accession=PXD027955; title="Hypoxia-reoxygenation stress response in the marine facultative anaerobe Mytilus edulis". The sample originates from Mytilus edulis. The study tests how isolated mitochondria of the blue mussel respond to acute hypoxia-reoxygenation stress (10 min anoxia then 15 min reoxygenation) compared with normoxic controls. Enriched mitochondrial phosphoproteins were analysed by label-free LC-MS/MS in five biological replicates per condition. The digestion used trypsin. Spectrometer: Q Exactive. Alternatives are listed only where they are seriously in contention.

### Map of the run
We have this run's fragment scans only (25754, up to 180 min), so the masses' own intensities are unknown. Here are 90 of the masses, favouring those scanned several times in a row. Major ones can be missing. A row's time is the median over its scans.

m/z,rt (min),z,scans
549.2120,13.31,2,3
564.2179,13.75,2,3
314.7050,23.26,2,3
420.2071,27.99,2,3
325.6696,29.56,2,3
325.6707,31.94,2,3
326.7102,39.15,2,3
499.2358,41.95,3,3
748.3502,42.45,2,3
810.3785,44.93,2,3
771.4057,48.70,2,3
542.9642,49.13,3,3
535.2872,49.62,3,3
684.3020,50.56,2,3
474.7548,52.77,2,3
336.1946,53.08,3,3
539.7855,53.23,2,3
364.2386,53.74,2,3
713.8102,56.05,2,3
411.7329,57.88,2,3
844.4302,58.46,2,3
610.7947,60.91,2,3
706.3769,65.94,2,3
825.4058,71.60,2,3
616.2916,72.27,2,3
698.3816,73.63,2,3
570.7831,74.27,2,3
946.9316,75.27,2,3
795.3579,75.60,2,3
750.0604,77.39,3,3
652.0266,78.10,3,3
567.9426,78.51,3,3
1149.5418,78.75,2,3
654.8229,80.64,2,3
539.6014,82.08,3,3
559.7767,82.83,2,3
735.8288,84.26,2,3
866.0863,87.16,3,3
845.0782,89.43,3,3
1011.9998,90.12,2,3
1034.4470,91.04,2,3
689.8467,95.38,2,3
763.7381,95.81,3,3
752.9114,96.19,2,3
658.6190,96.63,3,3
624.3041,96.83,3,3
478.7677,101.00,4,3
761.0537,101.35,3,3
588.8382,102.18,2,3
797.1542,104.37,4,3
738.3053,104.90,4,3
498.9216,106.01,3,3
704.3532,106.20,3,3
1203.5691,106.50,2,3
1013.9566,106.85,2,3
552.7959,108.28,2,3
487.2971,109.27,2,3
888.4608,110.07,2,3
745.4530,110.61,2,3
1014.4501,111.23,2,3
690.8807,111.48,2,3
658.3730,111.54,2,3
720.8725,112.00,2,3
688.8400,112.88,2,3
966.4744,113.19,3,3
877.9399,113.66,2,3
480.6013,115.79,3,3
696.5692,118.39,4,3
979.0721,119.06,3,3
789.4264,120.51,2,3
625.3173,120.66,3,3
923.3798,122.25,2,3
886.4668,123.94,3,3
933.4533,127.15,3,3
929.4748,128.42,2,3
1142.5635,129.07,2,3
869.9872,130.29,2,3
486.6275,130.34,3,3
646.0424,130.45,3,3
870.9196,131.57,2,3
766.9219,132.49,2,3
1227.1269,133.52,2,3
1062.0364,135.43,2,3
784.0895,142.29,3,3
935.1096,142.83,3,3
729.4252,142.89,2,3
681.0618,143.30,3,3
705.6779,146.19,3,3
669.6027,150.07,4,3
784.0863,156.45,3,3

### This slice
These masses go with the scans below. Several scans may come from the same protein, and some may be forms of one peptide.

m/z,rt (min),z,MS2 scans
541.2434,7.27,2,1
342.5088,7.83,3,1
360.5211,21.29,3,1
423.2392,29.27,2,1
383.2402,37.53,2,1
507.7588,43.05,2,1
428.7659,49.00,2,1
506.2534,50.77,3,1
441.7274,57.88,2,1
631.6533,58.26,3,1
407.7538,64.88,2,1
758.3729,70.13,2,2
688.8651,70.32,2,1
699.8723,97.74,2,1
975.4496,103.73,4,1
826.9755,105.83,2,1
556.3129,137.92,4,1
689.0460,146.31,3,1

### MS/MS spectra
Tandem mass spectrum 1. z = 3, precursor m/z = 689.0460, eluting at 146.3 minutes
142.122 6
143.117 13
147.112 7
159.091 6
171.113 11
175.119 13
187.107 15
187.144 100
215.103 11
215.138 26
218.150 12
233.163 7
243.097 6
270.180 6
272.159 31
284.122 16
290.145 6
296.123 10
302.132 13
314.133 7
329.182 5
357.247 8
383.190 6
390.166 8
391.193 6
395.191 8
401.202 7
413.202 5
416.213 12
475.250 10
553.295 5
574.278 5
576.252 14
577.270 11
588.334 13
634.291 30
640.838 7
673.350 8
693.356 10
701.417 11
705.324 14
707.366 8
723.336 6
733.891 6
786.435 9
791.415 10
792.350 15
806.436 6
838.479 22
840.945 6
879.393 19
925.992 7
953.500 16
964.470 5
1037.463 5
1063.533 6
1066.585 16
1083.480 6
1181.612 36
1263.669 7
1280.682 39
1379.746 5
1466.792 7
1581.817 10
Candidate: TLGLVDSVVDIDHLLQEAK
Reliability: 99%
Lower-ranked matches: -
Protein: THAP9 (MEDL_64428, A0A8S3V5G2)
Assigned peaks:
  143.117 int(LG-CO)
  147.112 y1+
  171.113 int(LG)
  187.107 int(SV)
  187.144 a2+
  215.103 int(VD)
  215.138 b2+
  218.150 y2+
  270.180 int(GLV)
  272.159 b3+
  284.122 int(VDS-H2O)
  302.132 int(VDS)
  329.182 y3-H2O+
  401.202 int(VDSV)
  475.250 y4+
  588.334 y5+
  640.838 y11++
  701.417 y6+
  733.891 y13++
  791.415 y14++
  838.479 y7+
  840.945 y15++
  925.992 y17++
  953.500 y8+
  1066.585 y9+
  1181.612 y10+
  1263.669 y11-NH3+
  1280.682 y11+
  1379.746 y12+
  1466.792 y13+
  1581.817 y14+

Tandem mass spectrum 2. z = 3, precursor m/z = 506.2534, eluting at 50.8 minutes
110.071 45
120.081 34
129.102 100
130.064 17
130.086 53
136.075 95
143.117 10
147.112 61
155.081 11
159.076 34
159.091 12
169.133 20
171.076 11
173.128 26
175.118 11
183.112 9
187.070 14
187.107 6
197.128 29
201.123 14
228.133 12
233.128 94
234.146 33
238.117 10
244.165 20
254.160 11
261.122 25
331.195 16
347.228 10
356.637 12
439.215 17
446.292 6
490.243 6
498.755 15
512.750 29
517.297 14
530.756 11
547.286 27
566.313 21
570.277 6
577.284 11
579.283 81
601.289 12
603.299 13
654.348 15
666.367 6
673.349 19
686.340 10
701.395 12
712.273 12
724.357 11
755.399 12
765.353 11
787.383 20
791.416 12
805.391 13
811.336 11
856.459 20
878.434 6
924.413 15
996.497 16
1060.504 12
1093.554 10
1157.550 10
Candidate: VPYPGM(+15.99)TGHDVLSK
Reliability: 99%
Lower-ranked matches: -
Protein: Tyrosine-protein kinase (MEDL_53516, A0A8S3U615)
Assigned peaks:
  110.071 imm. H
  129.102 y1-H2O+
  130.086 y1-NH3+
  136.075 imm. Y
  147.112 y1+
  169.133 a2+
  197.128 b2+
  234.146 y2+
  347.228 y3+
  446.292 y4+
  498.755 y10-CH4SO++
  530.756 y10++
  547.286 y11-CH4SO++
  570.277 y11-H2O++
  579.283 y11++
  755.399 y7+
  856.459 y8+
  1060.504 y10+
  1093.554 y11-CH4SO+
  1157.550 y11+

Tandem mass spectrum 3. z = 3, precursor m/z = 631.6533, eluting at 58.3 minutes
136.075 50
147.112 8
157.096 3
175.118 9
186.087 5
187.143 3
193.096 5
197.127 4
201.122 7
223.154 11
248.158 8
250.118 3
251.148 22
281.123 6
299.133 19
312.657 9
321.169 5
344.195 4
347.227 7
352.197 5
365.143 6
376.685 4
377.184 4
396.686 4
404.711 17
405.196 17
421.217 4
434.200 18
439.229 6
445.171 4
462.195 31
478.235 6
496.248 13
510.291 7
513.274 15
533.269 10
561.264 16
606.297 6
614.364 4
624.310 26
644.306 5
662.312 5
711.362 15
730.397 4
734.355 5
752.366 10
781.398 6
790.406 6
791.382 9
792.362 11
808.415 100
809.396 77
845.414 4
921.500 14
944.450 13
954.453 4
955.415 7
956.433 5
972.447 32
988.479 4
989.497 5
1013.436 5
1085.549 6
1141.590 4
Candidate: HLTSGQQGYIPSNYVTK
Reliability: 99%
Lower-ranked matches: -
Protein: Tyrosine-protein kinase (MEDL_53516, A0A8S3U615)
Assigned peaks:
  136.075 imm. Y
  147.112 y1+
  186.087 int(GQ)
  201.122 int(VT)
  223.154 a2+
  248.158 y2+
  251.148 b2+
  281.123 int(PSN-H2O)
  299.133 int(PSN)
  312.657 b6++
  347.227 y3+
  352.197 b3+
  365.143 int(SNY)
  376.685 b7++
  396.686 b8-NH3++
  404.711 y7++
  405.196 b8++
  421.217 b4-H2O+
  439.229 b4+
  462.195 int(PSNY)
  478.235 b5-H2O+
  496.248 b5+
  510.291 y4+
  561.264 int(PSNYV)
  606.297 b6-H2O+
  624.310 b6+
  662.312 int(PSNYVT)
  711.362 y6+
  734.355 b7-H2O+
  752.366 b7+
  790.406 y7-H2O+
  791.382 b8-H2O+
  792.362 b8-NH3+
  808.415 y7+
  921.500 y8+
  944.450 a9+
  955.415 b9-NH3+
  972.447 b9+
  1141.590 y10+

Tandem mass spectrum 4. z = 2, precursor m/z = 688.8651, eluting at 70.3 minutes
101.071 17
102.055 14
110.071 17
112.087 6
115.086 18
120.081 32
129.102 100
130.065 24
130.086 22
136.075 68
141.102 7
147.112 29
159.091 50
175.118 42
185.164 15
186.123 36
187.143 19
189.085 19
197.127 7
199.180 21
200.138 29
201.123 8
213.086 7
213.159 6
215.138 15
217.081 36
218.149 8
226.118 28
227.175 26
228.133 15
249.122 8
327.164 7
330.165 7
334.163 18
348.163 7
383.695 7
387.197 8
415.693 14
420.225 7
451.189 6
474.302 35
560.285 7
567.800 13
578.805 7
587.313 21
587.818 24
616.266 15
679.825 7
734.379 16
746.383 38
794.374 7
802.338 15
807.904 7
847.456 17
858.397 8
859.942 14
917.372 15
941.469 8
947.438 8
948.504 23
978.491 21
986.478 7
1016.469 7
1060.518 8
Candidate: not identified

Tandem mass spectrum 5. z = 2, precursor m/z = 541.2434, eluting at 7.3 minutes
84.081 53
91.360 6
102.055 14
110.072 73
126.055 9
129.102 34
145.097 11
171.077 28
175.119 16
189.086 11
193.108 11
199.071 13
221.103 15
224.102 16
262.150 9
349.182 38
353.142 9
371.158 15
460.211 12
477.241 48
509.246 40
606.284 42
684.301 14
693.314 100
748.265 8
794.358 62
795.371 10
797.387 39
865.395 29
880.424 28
Candidate: ESATSEQSSR
Reliability: 99%
Lower-ranked matches: -
Protein: F-ATPase gamma subunit (MEDL_4040, A0A8S3PYB2)
Assigned peaks:
  102.055 a1+
  175.119 y1+
  189.086 a2+
  199.071 b2-H2O+
  262.150 y2+
  349.182 y3+
  371.158 b4-H2O+
  460.211 y4-NH3+
  477.241 y4+
  606.284 y5+
  693.314 y6+
  794.358 y7+
  865.395 y8+

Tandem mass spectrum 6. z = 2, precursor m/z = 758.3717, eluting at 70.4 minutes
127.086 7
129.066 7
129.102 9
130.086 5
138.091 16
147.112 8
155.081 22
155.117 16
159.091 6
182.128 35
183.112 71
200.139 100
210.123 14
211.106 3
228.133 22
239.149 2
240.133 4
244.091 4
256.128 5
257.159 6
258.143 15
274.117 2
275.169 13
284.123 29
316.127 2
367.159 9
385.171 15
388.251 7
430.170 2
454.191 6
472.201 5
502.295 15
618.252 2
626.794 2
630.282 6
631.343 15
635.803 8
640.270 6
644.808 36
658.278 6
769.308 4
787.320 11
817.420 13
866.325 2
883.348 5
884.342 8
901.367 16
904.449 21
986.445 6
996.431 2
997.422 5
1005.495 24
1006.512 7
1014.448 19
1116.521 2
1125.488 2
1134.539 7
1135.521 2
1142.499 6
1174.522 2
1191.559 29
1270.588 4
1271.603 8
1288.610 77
Candidate: unassigned

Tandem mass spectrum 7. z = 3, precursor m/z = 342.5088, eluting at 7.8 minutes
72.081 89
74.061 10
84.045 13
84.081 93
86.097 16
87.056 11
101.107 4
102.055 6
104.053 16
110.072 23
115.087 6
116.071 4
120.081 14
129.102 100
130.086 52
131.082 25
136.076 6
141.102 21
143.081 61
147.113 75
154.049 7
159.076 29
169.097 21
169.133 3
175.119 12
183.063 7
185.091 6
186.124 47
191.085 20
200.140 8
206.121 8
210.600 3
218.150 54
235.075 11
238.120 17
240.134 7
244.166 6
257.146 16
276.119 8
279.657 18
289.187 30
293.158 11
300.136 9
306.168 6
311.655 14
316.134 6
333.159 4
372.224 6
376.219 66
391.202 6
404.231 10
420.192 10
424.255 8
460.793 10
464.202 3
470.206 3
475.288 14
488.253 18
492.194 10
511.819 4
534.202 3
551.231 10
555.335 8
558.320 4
Candidate: SM(+15.99)K(+57.02)MVSAAK
Reliability: 65%
Lower-ranked matches: SMK(+57.02)M(+15.99)VSAAK (5%)
The site of the modification is ambiguous.
Protein: F-ATPase gamma subunit (MEDL_4040, A0A8S3PYB2), if the peptide is right
Assigned peaks (best match):
  72.081 imm. V
  74.061 y1++
  84.081 imm. K-NH3
  101.107 imm. K
  104.053 imm. M
  129.102 y1-H2O+
  130.086 y1-NH3+
  147.113 y1+
  200.140 y2-H2O+
  210.600 b3++
  218.150 y2+
  235.075 b2+
  276.119 b4++
  289.187 y3+
  376.219 y4+
  420.192 b3+
  464.202 int(M(+15.99)K(+57.02)M)
  475.288 y5+
  534.202 b4-NH3+
  551.231 b4+

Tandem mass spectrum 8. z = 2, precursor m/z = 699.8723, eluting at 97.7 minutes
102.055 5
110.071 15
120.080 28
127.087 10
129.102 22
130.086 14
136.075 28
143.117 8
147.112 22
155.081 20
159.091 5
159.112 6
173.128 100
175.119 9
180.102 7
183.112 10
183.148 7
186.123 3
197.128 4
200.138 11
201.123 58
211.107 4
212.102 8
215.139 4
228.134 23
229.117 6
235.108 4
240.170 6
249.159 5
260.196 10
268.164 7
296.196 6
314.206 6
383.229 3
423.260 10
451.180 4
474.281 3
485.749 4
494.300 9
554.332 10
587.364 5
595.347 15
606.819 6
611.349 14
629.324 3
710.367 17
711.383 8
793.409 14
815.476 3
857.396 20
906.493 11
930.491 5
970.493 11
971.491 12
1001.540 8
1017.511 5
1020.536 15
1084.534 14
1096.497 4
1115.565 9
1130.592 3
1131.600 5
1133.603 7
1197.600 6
Candidate: SVPNADEVIWIR
Reliability: 90%
Lower-ranked matches: -
Protein: Ig-like domain-containing protein (MEDL_64458, A0A8S3VGZ3)
Assigned peaks:
  102.055 imm. E
  159.091 imm. W
  159.112 a2+
  175.119 y1+
  474.281 y3+
  587.364 y4+
  606.819 y10++
  815.476 y6+
  930.491 y7+
  1001.540 y8+

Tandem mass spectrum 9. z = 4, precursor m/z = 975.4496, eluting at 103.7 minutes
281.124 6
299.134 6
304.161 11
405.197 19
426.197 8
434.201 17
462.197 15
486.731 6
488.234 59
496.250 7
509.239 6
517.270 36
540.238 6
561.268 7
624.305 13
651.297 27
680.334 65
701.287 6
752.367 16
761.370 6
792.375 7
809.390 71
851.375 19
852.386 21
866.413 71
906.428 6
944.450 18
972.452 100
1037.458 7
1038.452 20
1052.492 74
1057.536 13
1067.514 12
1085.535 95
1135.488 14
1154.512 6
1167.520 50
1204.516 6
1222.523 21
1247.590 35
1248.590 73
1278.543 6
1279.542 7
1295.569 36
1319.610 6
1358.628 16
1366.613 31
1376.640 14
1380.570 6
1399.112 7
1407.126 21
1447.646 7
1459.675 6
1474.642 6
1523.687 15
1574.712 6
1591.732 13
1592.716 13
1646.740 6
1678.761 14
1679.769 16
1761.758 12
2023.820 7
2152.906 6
Candidate: HLTSGQQGYIPSNYVTKDDDSPQAQDWWYNVER with an M+1 precursor
Reliability: 85%
Lower-ranked matches: -
Protein: Tyrosine-protein kinase (MEDL_53516, A0A8S3U615)
Assigned peaks:
  281.124 int(PSN-H2O)
  299.134 int(PSN)
  304.161 y2+
  405.197 b8++
  462.197 int(PSNY)
  486.731 b9++
  496.250 b5+
  517.270 y4+
  540.238 int(PQAQD)
  561.268 int(PSNYV)
  624.305 b6+
  680.334 y5+
  752.367 b7+
  809.390 b8+
  866.413 y6+
  944.450 a9+
  972.452 b9+
  1052.492 y7+
  1057.536 a10+
  1067.514 b10-H2O+
  1085.535 b10+
  1167.520 y8+
  1278.543 y9-NH3+
  1279.542 y9-NH3+ M+1
  1295.569 y9+
  1366.613 y10+
  1407.126 y23++
  1574.712 y12-NH3+
  1591.732 y12+
  1678.761 y13+
  1679.769 y13+ M+1
  2023.820 y16+

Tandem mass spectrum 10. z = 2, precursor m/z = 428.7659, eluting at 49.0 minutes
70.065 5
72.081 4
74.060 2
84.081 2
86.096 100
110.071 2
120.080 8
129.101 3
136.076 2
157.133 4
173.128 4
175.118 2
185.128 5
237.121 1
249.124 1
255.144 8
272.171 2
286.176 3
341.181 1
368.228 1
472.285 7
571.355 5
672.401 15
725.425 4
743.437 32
Candidate: LSALSLPR
Reliability: 50%
Lower-ranked matches: LASLSLPR (40%)
Two adjacent residues could be the other way round.
Protein: TRIM71 (MEDL_57869, A0A8S3UKS0), if the peptide is right
Assigned peaks (best match):
  70.065 imm. P
  86.096 imm. L/I
  157.133 int(AL-CO)
  173.128 a2+
  175.118 y1+
  185.128 int(AL)
  255.144 y2-NH3+
  272.171 y2+
  368.228 y3-NH3+
  472.285 b5+
  725.425 y7-H2O+
  743.437 y7+

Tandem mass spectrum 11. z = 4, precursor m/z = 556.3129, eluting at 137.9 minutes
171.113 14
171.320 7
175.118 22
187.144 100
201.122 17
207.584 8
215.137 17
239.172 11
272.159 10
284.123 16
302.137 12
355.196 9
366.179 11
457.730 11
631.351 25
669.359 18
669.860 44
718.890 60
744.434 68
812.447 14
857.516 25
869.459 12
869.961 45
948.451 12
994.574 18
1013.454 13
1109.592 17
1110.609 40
Candidate: TLGLVDSVVDIDHLLQEAKR with an M+1 precursor
Reliability: 99%
Lower-ranked matches: -
Protein: THAP9 (MEDL_64428, A0A8S3V5G2)
Assigned peaks:
  171.113 int(LG)
  175.118 y1+
  187.144 a2+
  215.137 b2+
  272.159 b3+
  631.351 y5+
  669.359 y11++
  669.860 y11++ M+1
  718.890 y12++
  744.434 y6+
  857.516 y7+
  869.459 y15++
  869.961 y15++ M+1
  994.574 y8+
  1109.592 y9+

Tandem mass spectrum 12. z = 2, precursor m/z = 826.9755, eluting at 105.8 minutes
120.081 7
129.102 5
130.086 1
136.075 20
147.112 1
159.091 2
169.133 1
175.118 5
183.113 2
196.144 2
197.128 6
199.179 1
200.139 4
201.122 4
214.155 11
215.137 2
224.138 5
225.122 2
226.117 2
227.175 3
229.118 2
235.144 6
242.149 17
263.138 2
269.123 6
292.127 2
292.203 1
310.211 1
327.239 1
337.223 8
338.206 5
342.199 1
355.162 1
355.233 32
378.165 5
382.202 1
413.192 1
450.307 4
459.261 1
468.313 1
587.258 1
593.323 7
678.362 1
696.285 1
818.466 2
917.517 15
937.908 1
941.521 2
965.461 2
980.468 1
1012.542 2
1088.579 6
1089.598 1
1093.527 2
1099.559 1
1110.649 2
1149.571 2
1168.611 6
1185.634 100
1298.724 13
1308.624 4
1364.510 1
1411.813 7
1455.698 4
Candidate: QLLLPGNPQGTFLVR
Reliability: 90%
Lower-ranked matches: -
Protein: Tyrosine-protein kinase (MEDL_53516, A0A8S3U615)
Assigned peaks:
  120.081 imm. F
  175.118 y1+
  199.179 int(LL-CO)
  214.155 a2+
  224.138 b2-H2O+
  225.122 b2-NH3+
  226.117 int(PQ)
  227.175 int(LL)
  242.149 b2+
  269.123 int(PGN)
  327.239 a3+
  337.223 b3-H2O+
  338.206 b3-NH3+
  355.233 b3+
  450.307 b4-H2O+
  459.261 y8++
  468.313 b4+
  593.323 y11++
  818.466 precursor-NH3++
  917.517 y8+
  1088.579 y10+
  1168.611 y11-NH3+
  1185.634 y11+
  1298.724 y12+
  1411.813 y13+

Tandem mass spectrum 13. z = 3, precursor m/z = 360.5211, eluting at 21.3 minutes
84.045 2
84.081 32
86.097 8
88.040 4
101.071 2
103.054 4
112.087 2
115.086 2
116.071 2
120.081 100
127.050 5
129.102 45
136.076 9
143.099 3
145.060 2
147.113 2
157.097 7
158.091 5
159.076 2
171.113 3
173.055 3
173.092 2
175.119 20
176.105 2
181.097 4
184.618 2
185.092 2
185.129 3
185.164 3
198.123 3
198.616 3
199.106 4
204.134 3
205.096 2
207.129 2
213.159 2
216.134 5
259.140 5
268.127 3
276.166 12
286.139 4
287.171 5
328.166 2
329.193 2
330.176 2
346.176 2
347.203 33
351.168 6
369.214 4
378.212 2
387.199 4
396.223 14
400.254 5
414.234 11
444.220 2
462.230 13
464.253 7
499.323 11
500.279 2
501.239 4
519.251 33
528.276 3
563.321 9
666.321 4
Candidate: KSPTFGDATR
Reliability: 99%
Lower-ranked matches: -
Protein: F-ATPase gamma subunit (MEDL_4040, A0A8S3PYB2)
Assigned peaks:
  84.081 imm. K-NH3
  88.040 imm. D
  112.087 imm. R-NH3
  120.081 imm. F
  145.060 int(GD-CO)
  157.097 b3++
  158.091 y1-NH3+
  173.055 int(GD)
  173.092 int(AT)
  175.119 y1+
  185.092 int(SP)
  198.123 b2-H2O+
  198.616 b4-H2O++
  199.106 b2-NH3+
  205.096 int(FG)
  216.134 b2+
  259.140 y2-NH3+
  268.127 int(SPT-H2O)
  276.166 y2+
  286.139 int(SPT)
  328.166 int(PTF-H2O)
  329.193 y3-H2O+
  330.176 y3-NH3+
  346.176 int(PTF)
  347.203 y3+
  396.223 b4-H2O+
  414.234 b4+
  444.220 y4-H2O+
  462.230 y4+
  501.239 y5-H2O+
  519.251 y5+
  666.321 y6+

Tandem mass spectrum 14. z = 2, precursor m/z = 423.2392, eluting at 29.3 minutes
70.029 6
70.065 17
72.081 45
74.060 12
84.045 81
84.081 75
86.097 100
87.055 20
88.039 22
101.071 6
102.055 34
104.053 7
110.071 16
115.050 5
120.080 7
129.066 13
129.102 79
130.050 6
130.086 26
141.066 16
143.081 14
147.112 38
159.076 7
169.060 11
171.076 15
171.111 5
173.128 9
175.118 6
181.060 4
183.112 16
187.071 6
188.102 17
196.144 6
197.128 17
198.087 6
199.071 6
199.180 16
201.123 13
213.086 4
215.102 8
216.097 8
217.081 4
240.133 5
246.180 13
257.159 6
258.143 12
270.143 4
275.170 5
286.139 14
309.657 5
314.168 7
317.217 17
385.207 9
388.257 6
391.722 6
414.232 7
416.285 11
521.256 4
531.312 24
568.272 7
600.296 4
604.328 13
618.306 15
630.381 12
Candidate: NTVDVAVK
Reliability: 99%
Lower-ranked matches: -
Protein: Tyrosine-protein kinase (MEDL_53516, A0A8S3U615)
Assigned peaks:
  72.081 imm. V
  74.060 imm. T
  84.081 imm. K-NH3
  87.055 a1+
  88.039 imm. D
  129.102 y1-H2O+
  130.086 y1-NH3+
  147.112 y1+
  188.102 a2+
  198.087 b2-H2O+
  199.071 b2-NH3+
  216.097 b2+
  246.180 y2+
  286.139 int(DVA)
  314.168 int(VDV)
  317.217 y3+
  385.207 int(VDVA)
  414.232 precursor-H2O++
  416.285 y4+
  531.312 y5+
  600.296 b6+
  630.381 y6+

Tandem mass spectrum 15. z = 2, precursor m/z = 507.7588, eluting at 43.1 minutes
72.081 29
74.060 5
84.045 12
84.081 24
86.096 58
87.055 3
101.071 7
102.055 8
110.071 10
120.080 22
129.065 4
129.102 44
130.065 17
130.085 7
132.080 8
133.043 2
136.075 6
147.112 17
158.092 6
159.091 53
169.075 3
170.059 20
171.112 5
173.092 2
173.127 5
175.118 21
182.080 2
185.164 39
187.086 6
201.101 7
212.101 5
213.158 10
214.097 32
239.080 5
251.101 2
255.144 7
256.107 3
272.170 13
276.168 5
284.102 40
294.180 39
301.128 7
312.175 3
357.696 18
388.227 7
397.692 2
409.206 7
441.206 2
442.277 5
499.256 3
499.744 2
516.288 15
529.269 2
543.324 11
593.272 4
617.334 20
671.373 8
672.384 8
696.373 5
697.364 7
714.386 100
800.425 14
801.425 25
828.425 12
Candidate: WNPTQNVR
Reliability: 99%
Lower-ranked matches: -
Protein: UBE2R (MEDL_13984, A0A8S3QU54)
Assigned peaks:
  72.081 imm. V
  74.060 imm. T
  84.045 imm. Q-NH3
  87.055 imm. N
  101.071 imm. Q
  158.092 y1-NH3+
  159.091 imm. W
  175.118 y1+
  284.102 b2-NH3+
  301.128 b2+
  357.696 y6++
  388.227 y3+
  441.206 int(NPTQ)
  499.256 y4-NH3+
  516.288 y4+
  617.334 y5+
  696.373 y6-H2O+
  697.364 y6-NH3+
  714.386 y6+
  828.425 y7+

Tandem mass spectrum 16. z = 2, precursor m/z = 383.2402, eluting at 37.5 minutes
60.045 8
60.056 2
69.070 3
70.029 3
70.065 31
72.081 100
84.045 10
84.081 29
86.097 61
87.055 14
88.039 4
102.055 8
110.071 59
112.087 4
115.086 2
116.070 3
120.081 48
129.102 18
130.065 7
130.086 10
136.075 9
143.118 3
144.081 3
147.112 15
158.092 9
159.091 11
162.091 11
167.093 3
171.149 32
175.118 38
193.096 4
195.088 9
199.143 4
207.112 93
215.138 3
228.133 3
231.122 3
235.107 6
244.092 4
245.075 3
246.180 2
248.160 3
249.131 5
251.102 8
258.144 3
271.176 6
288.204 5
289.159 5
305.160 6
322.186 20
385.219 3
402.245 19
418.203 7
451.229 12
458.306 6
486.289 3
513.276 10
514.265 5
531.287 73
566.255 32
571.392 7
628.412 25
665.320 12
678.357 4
Candidate: HGLGLLR
Reliability: 99%
Lower-ranked matches: -
Protein: IBA57 (MEDL_6032, A0A8S3Q8A6)
Assigned peaks:
  86.097 imm. L/I
  110.071 imm. H
  112.087 imm. R-NH3
  158.092 y1-NH3+
  167.093 a2+
  175.118 y1+
  195.088 b2+
  228.133 int(GLG)
  271.176 y2-NH3+
  288.204 y2+
  458.306 y4+
  571.392 y5+
  628.412 y6+

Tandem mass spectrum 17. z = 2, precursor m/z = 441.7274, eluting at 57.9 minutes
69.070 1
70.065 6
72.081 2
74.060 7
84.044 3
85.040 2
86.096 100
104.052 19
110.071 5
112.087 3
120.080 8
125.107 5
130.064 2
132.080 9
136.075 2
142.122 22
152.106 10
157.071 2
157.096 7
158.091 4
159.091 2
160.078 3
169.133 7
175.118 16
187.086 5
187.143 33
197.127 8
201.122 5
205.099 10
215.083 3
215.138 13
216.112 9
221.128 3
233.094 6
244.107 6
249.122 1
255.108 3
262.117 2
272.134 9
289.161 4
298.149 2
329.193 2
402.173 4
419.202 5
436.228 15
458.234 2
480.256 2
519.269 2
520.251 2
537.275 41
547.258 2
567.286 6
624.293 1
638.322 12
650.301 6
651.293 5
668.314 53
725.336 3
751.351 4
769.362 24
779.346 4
Candidate: LTMTFNR
Reliability: 99%
Lower-ranked matches: -
Protein: F-ATPase gamma subunit (MEDL_4040, A0A8S3PYB2)
Assigned peaks:
  74.060 imm. T
  86.096 imm. L/I
  104.052 imm. M
  112.087 imm. R-NH3
  120.080 imm. F
  158.091 y1-NH3+
  175.118 y1+
  187.143 a2+
  197.127 b2-H2O+
  205.099 int(TM-CO)
  215.083 int(TM-H2O)
  215.138 b2+
  221.128 int(TF-CO)
  233.094 int(TM)
  249.122 int(TF)
  262.117 int(FN)
  272.134 y2-NH3+
  289.161 y2+
  419.202 y3-NH3+
  436.228 y3+
  519.269 y4-H2O+
  520.251 y4-NH3+
  537.275 y4+
  650.301 y5-H2O+
  651.293 y5-NH3+
  668.314 y5+
  751.351 y6-H2O+
  769.362 y6+

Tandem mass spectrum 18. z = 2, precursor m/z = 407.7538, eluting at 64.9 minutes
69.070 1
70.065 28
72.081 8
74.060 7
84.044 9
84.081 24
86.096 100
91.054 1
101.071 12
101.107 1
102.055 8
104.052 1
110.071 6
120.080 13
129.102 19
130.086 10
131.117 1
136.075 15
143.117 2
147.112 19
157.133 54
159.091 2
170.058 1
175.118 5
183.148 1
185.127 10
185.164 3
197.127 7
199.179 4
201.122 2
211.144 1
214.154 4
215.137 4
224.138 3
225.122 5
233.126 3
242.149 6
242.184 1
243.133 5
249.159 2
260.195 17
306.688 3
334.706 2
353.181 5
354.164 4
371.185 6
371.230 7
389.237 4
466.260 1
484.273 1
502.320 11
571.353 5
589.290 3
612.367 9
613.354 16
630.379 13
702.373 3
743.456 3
Candidate: ALQLELK
Reliability: 99%
Lower-ranked matches: -
Protein: UBE2R (MEDL_13984, A0A8S3QU54)
Assigned peaks:
  84.044 imm. E-H2O
  84.081 imm. K-NH3
  86.096 imm. L/I
  101.071 imm. Q
  101.107 imm. K
  102.055 imm. E
  129.102 y1-H2O+
  130.086 y1-NH3+
  147.112 y1+
  157.133 a2+
  185.127 b2+
  214.154 int(LQ-CO)
  215.137 int(LE-CO)
  225.122 int(LE-H2O)
  242.149 int(LQ)
  242.184 y2-H2O+
  243.133 int(LE)
  260.195 y2+
  306.688 y5-H2O++
  371.230 y3-H2O+
  389.237 y3+
  484.273 int(LQLE)
  502.320 y4+
  612.367 y5-H2O+
  613.354 y5-NH3+
  630.379 y5+
  743.456 y6+

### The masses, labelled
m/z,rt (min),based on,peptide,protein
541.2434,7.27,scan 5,ESATSEQSSR,F-ATPase gamma subunit (A0A8S3PYB2)
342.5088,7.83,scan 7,SM(+15.99)K(+57.02)MVSAAK (uncertain),"F-ATPase gamma subunit (A0A8S3PYB2), if the peptide is right"
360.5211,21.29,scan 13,KSPTFGDATR,F-ATPase gamma subunit (A0A8S3PYB2)
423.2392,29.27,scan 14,NTVDVAVK,Tyrosine-protein kinase (A0A8S3U615)
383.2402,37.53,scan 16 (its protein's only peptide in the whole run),HGLGLLR,IBA57 (A0A8S3Q8A6) (rests on one peptide)
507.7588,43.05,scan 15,WNPTQNVR,UBE2R (A0A8S3QU54)
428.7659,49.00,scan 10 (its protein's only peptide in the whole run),LSALSLPR (uncertain),"TRIM71 (A0A8S3UKS0), if the peptide is right (rests on one peptide)"
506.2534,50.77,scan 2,VPYPGM(+15.99)TGHDVLSK,Tyrosine-protein kinase (A0A8S3U615)
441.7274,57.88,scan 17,LTMTFNR,F-ATPase gamma subunit (A0A8S3PYB2)
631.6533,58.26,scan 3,HLTSGQQGYIPSNYVTK,Tyrosine-protein kinase (A0A8S3U615)
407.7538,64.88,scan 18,ALQLELK,UBE2R (A0A8S3QU54)
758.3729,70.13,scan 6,unknown,-
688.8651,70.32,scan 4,unknown,-
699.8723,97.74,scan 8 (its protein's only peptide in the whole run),SVPNADEVIWIR,Ig-like domain-containing protein (A0A8S3VGZ3) (rests on one peptide)
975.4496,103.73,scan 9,HLTSGQQGYIPSNYVTKDDDSPQAQDWWYNVER with an M+1 precursor,Tyrosine-protein kinase (A0A8S3U615)
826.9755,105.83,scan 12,QLLLPGNPQGTFLVR,Tyrosine-protein kinase (A0A8S3U615)
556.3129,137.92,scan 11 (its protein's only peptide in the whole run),TLGLVDSVVDIDHLLQEAKR with an M+1 precursor,THAP9 (A0A8S3V5G2) (rests on one peptide)
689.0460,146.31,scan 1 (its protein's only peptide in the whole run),TLGLVDSVVDIDHLLQEAK,THAP9 (A0A8S3V5G2) (rests on one peptide)

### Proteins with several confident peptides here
- Scans 1 and 11: 2 peptides of THAP9 (MEDL_64428, A0A8S3V5G2). These scans cover residues 176-195 of its 1008 residues.
- Scans 2, 3, 9, 12 and 14: 5 peptides of Tyrosine-protein kinase (MEDL_53516, A0A8S3U615). These scans cover residues 97-129, 135-149, 259-266 and 545-558 of its 621 residues.
- Scans 5, 13 and 17: 3 peptides of F-ATPase gamma subunit (MEDL_4040, A0A8S3PYB2). These scans cover residues 135-144, 220-229 and 247-253 of its 273 residues. Scan 7 may belong here too.
- Scans 15 and 18: 2 peptides of UBE2R (MEDL_13984, A0A8S3QU54). These scans cover residues 12-18 and 114-121 of its 239 residues.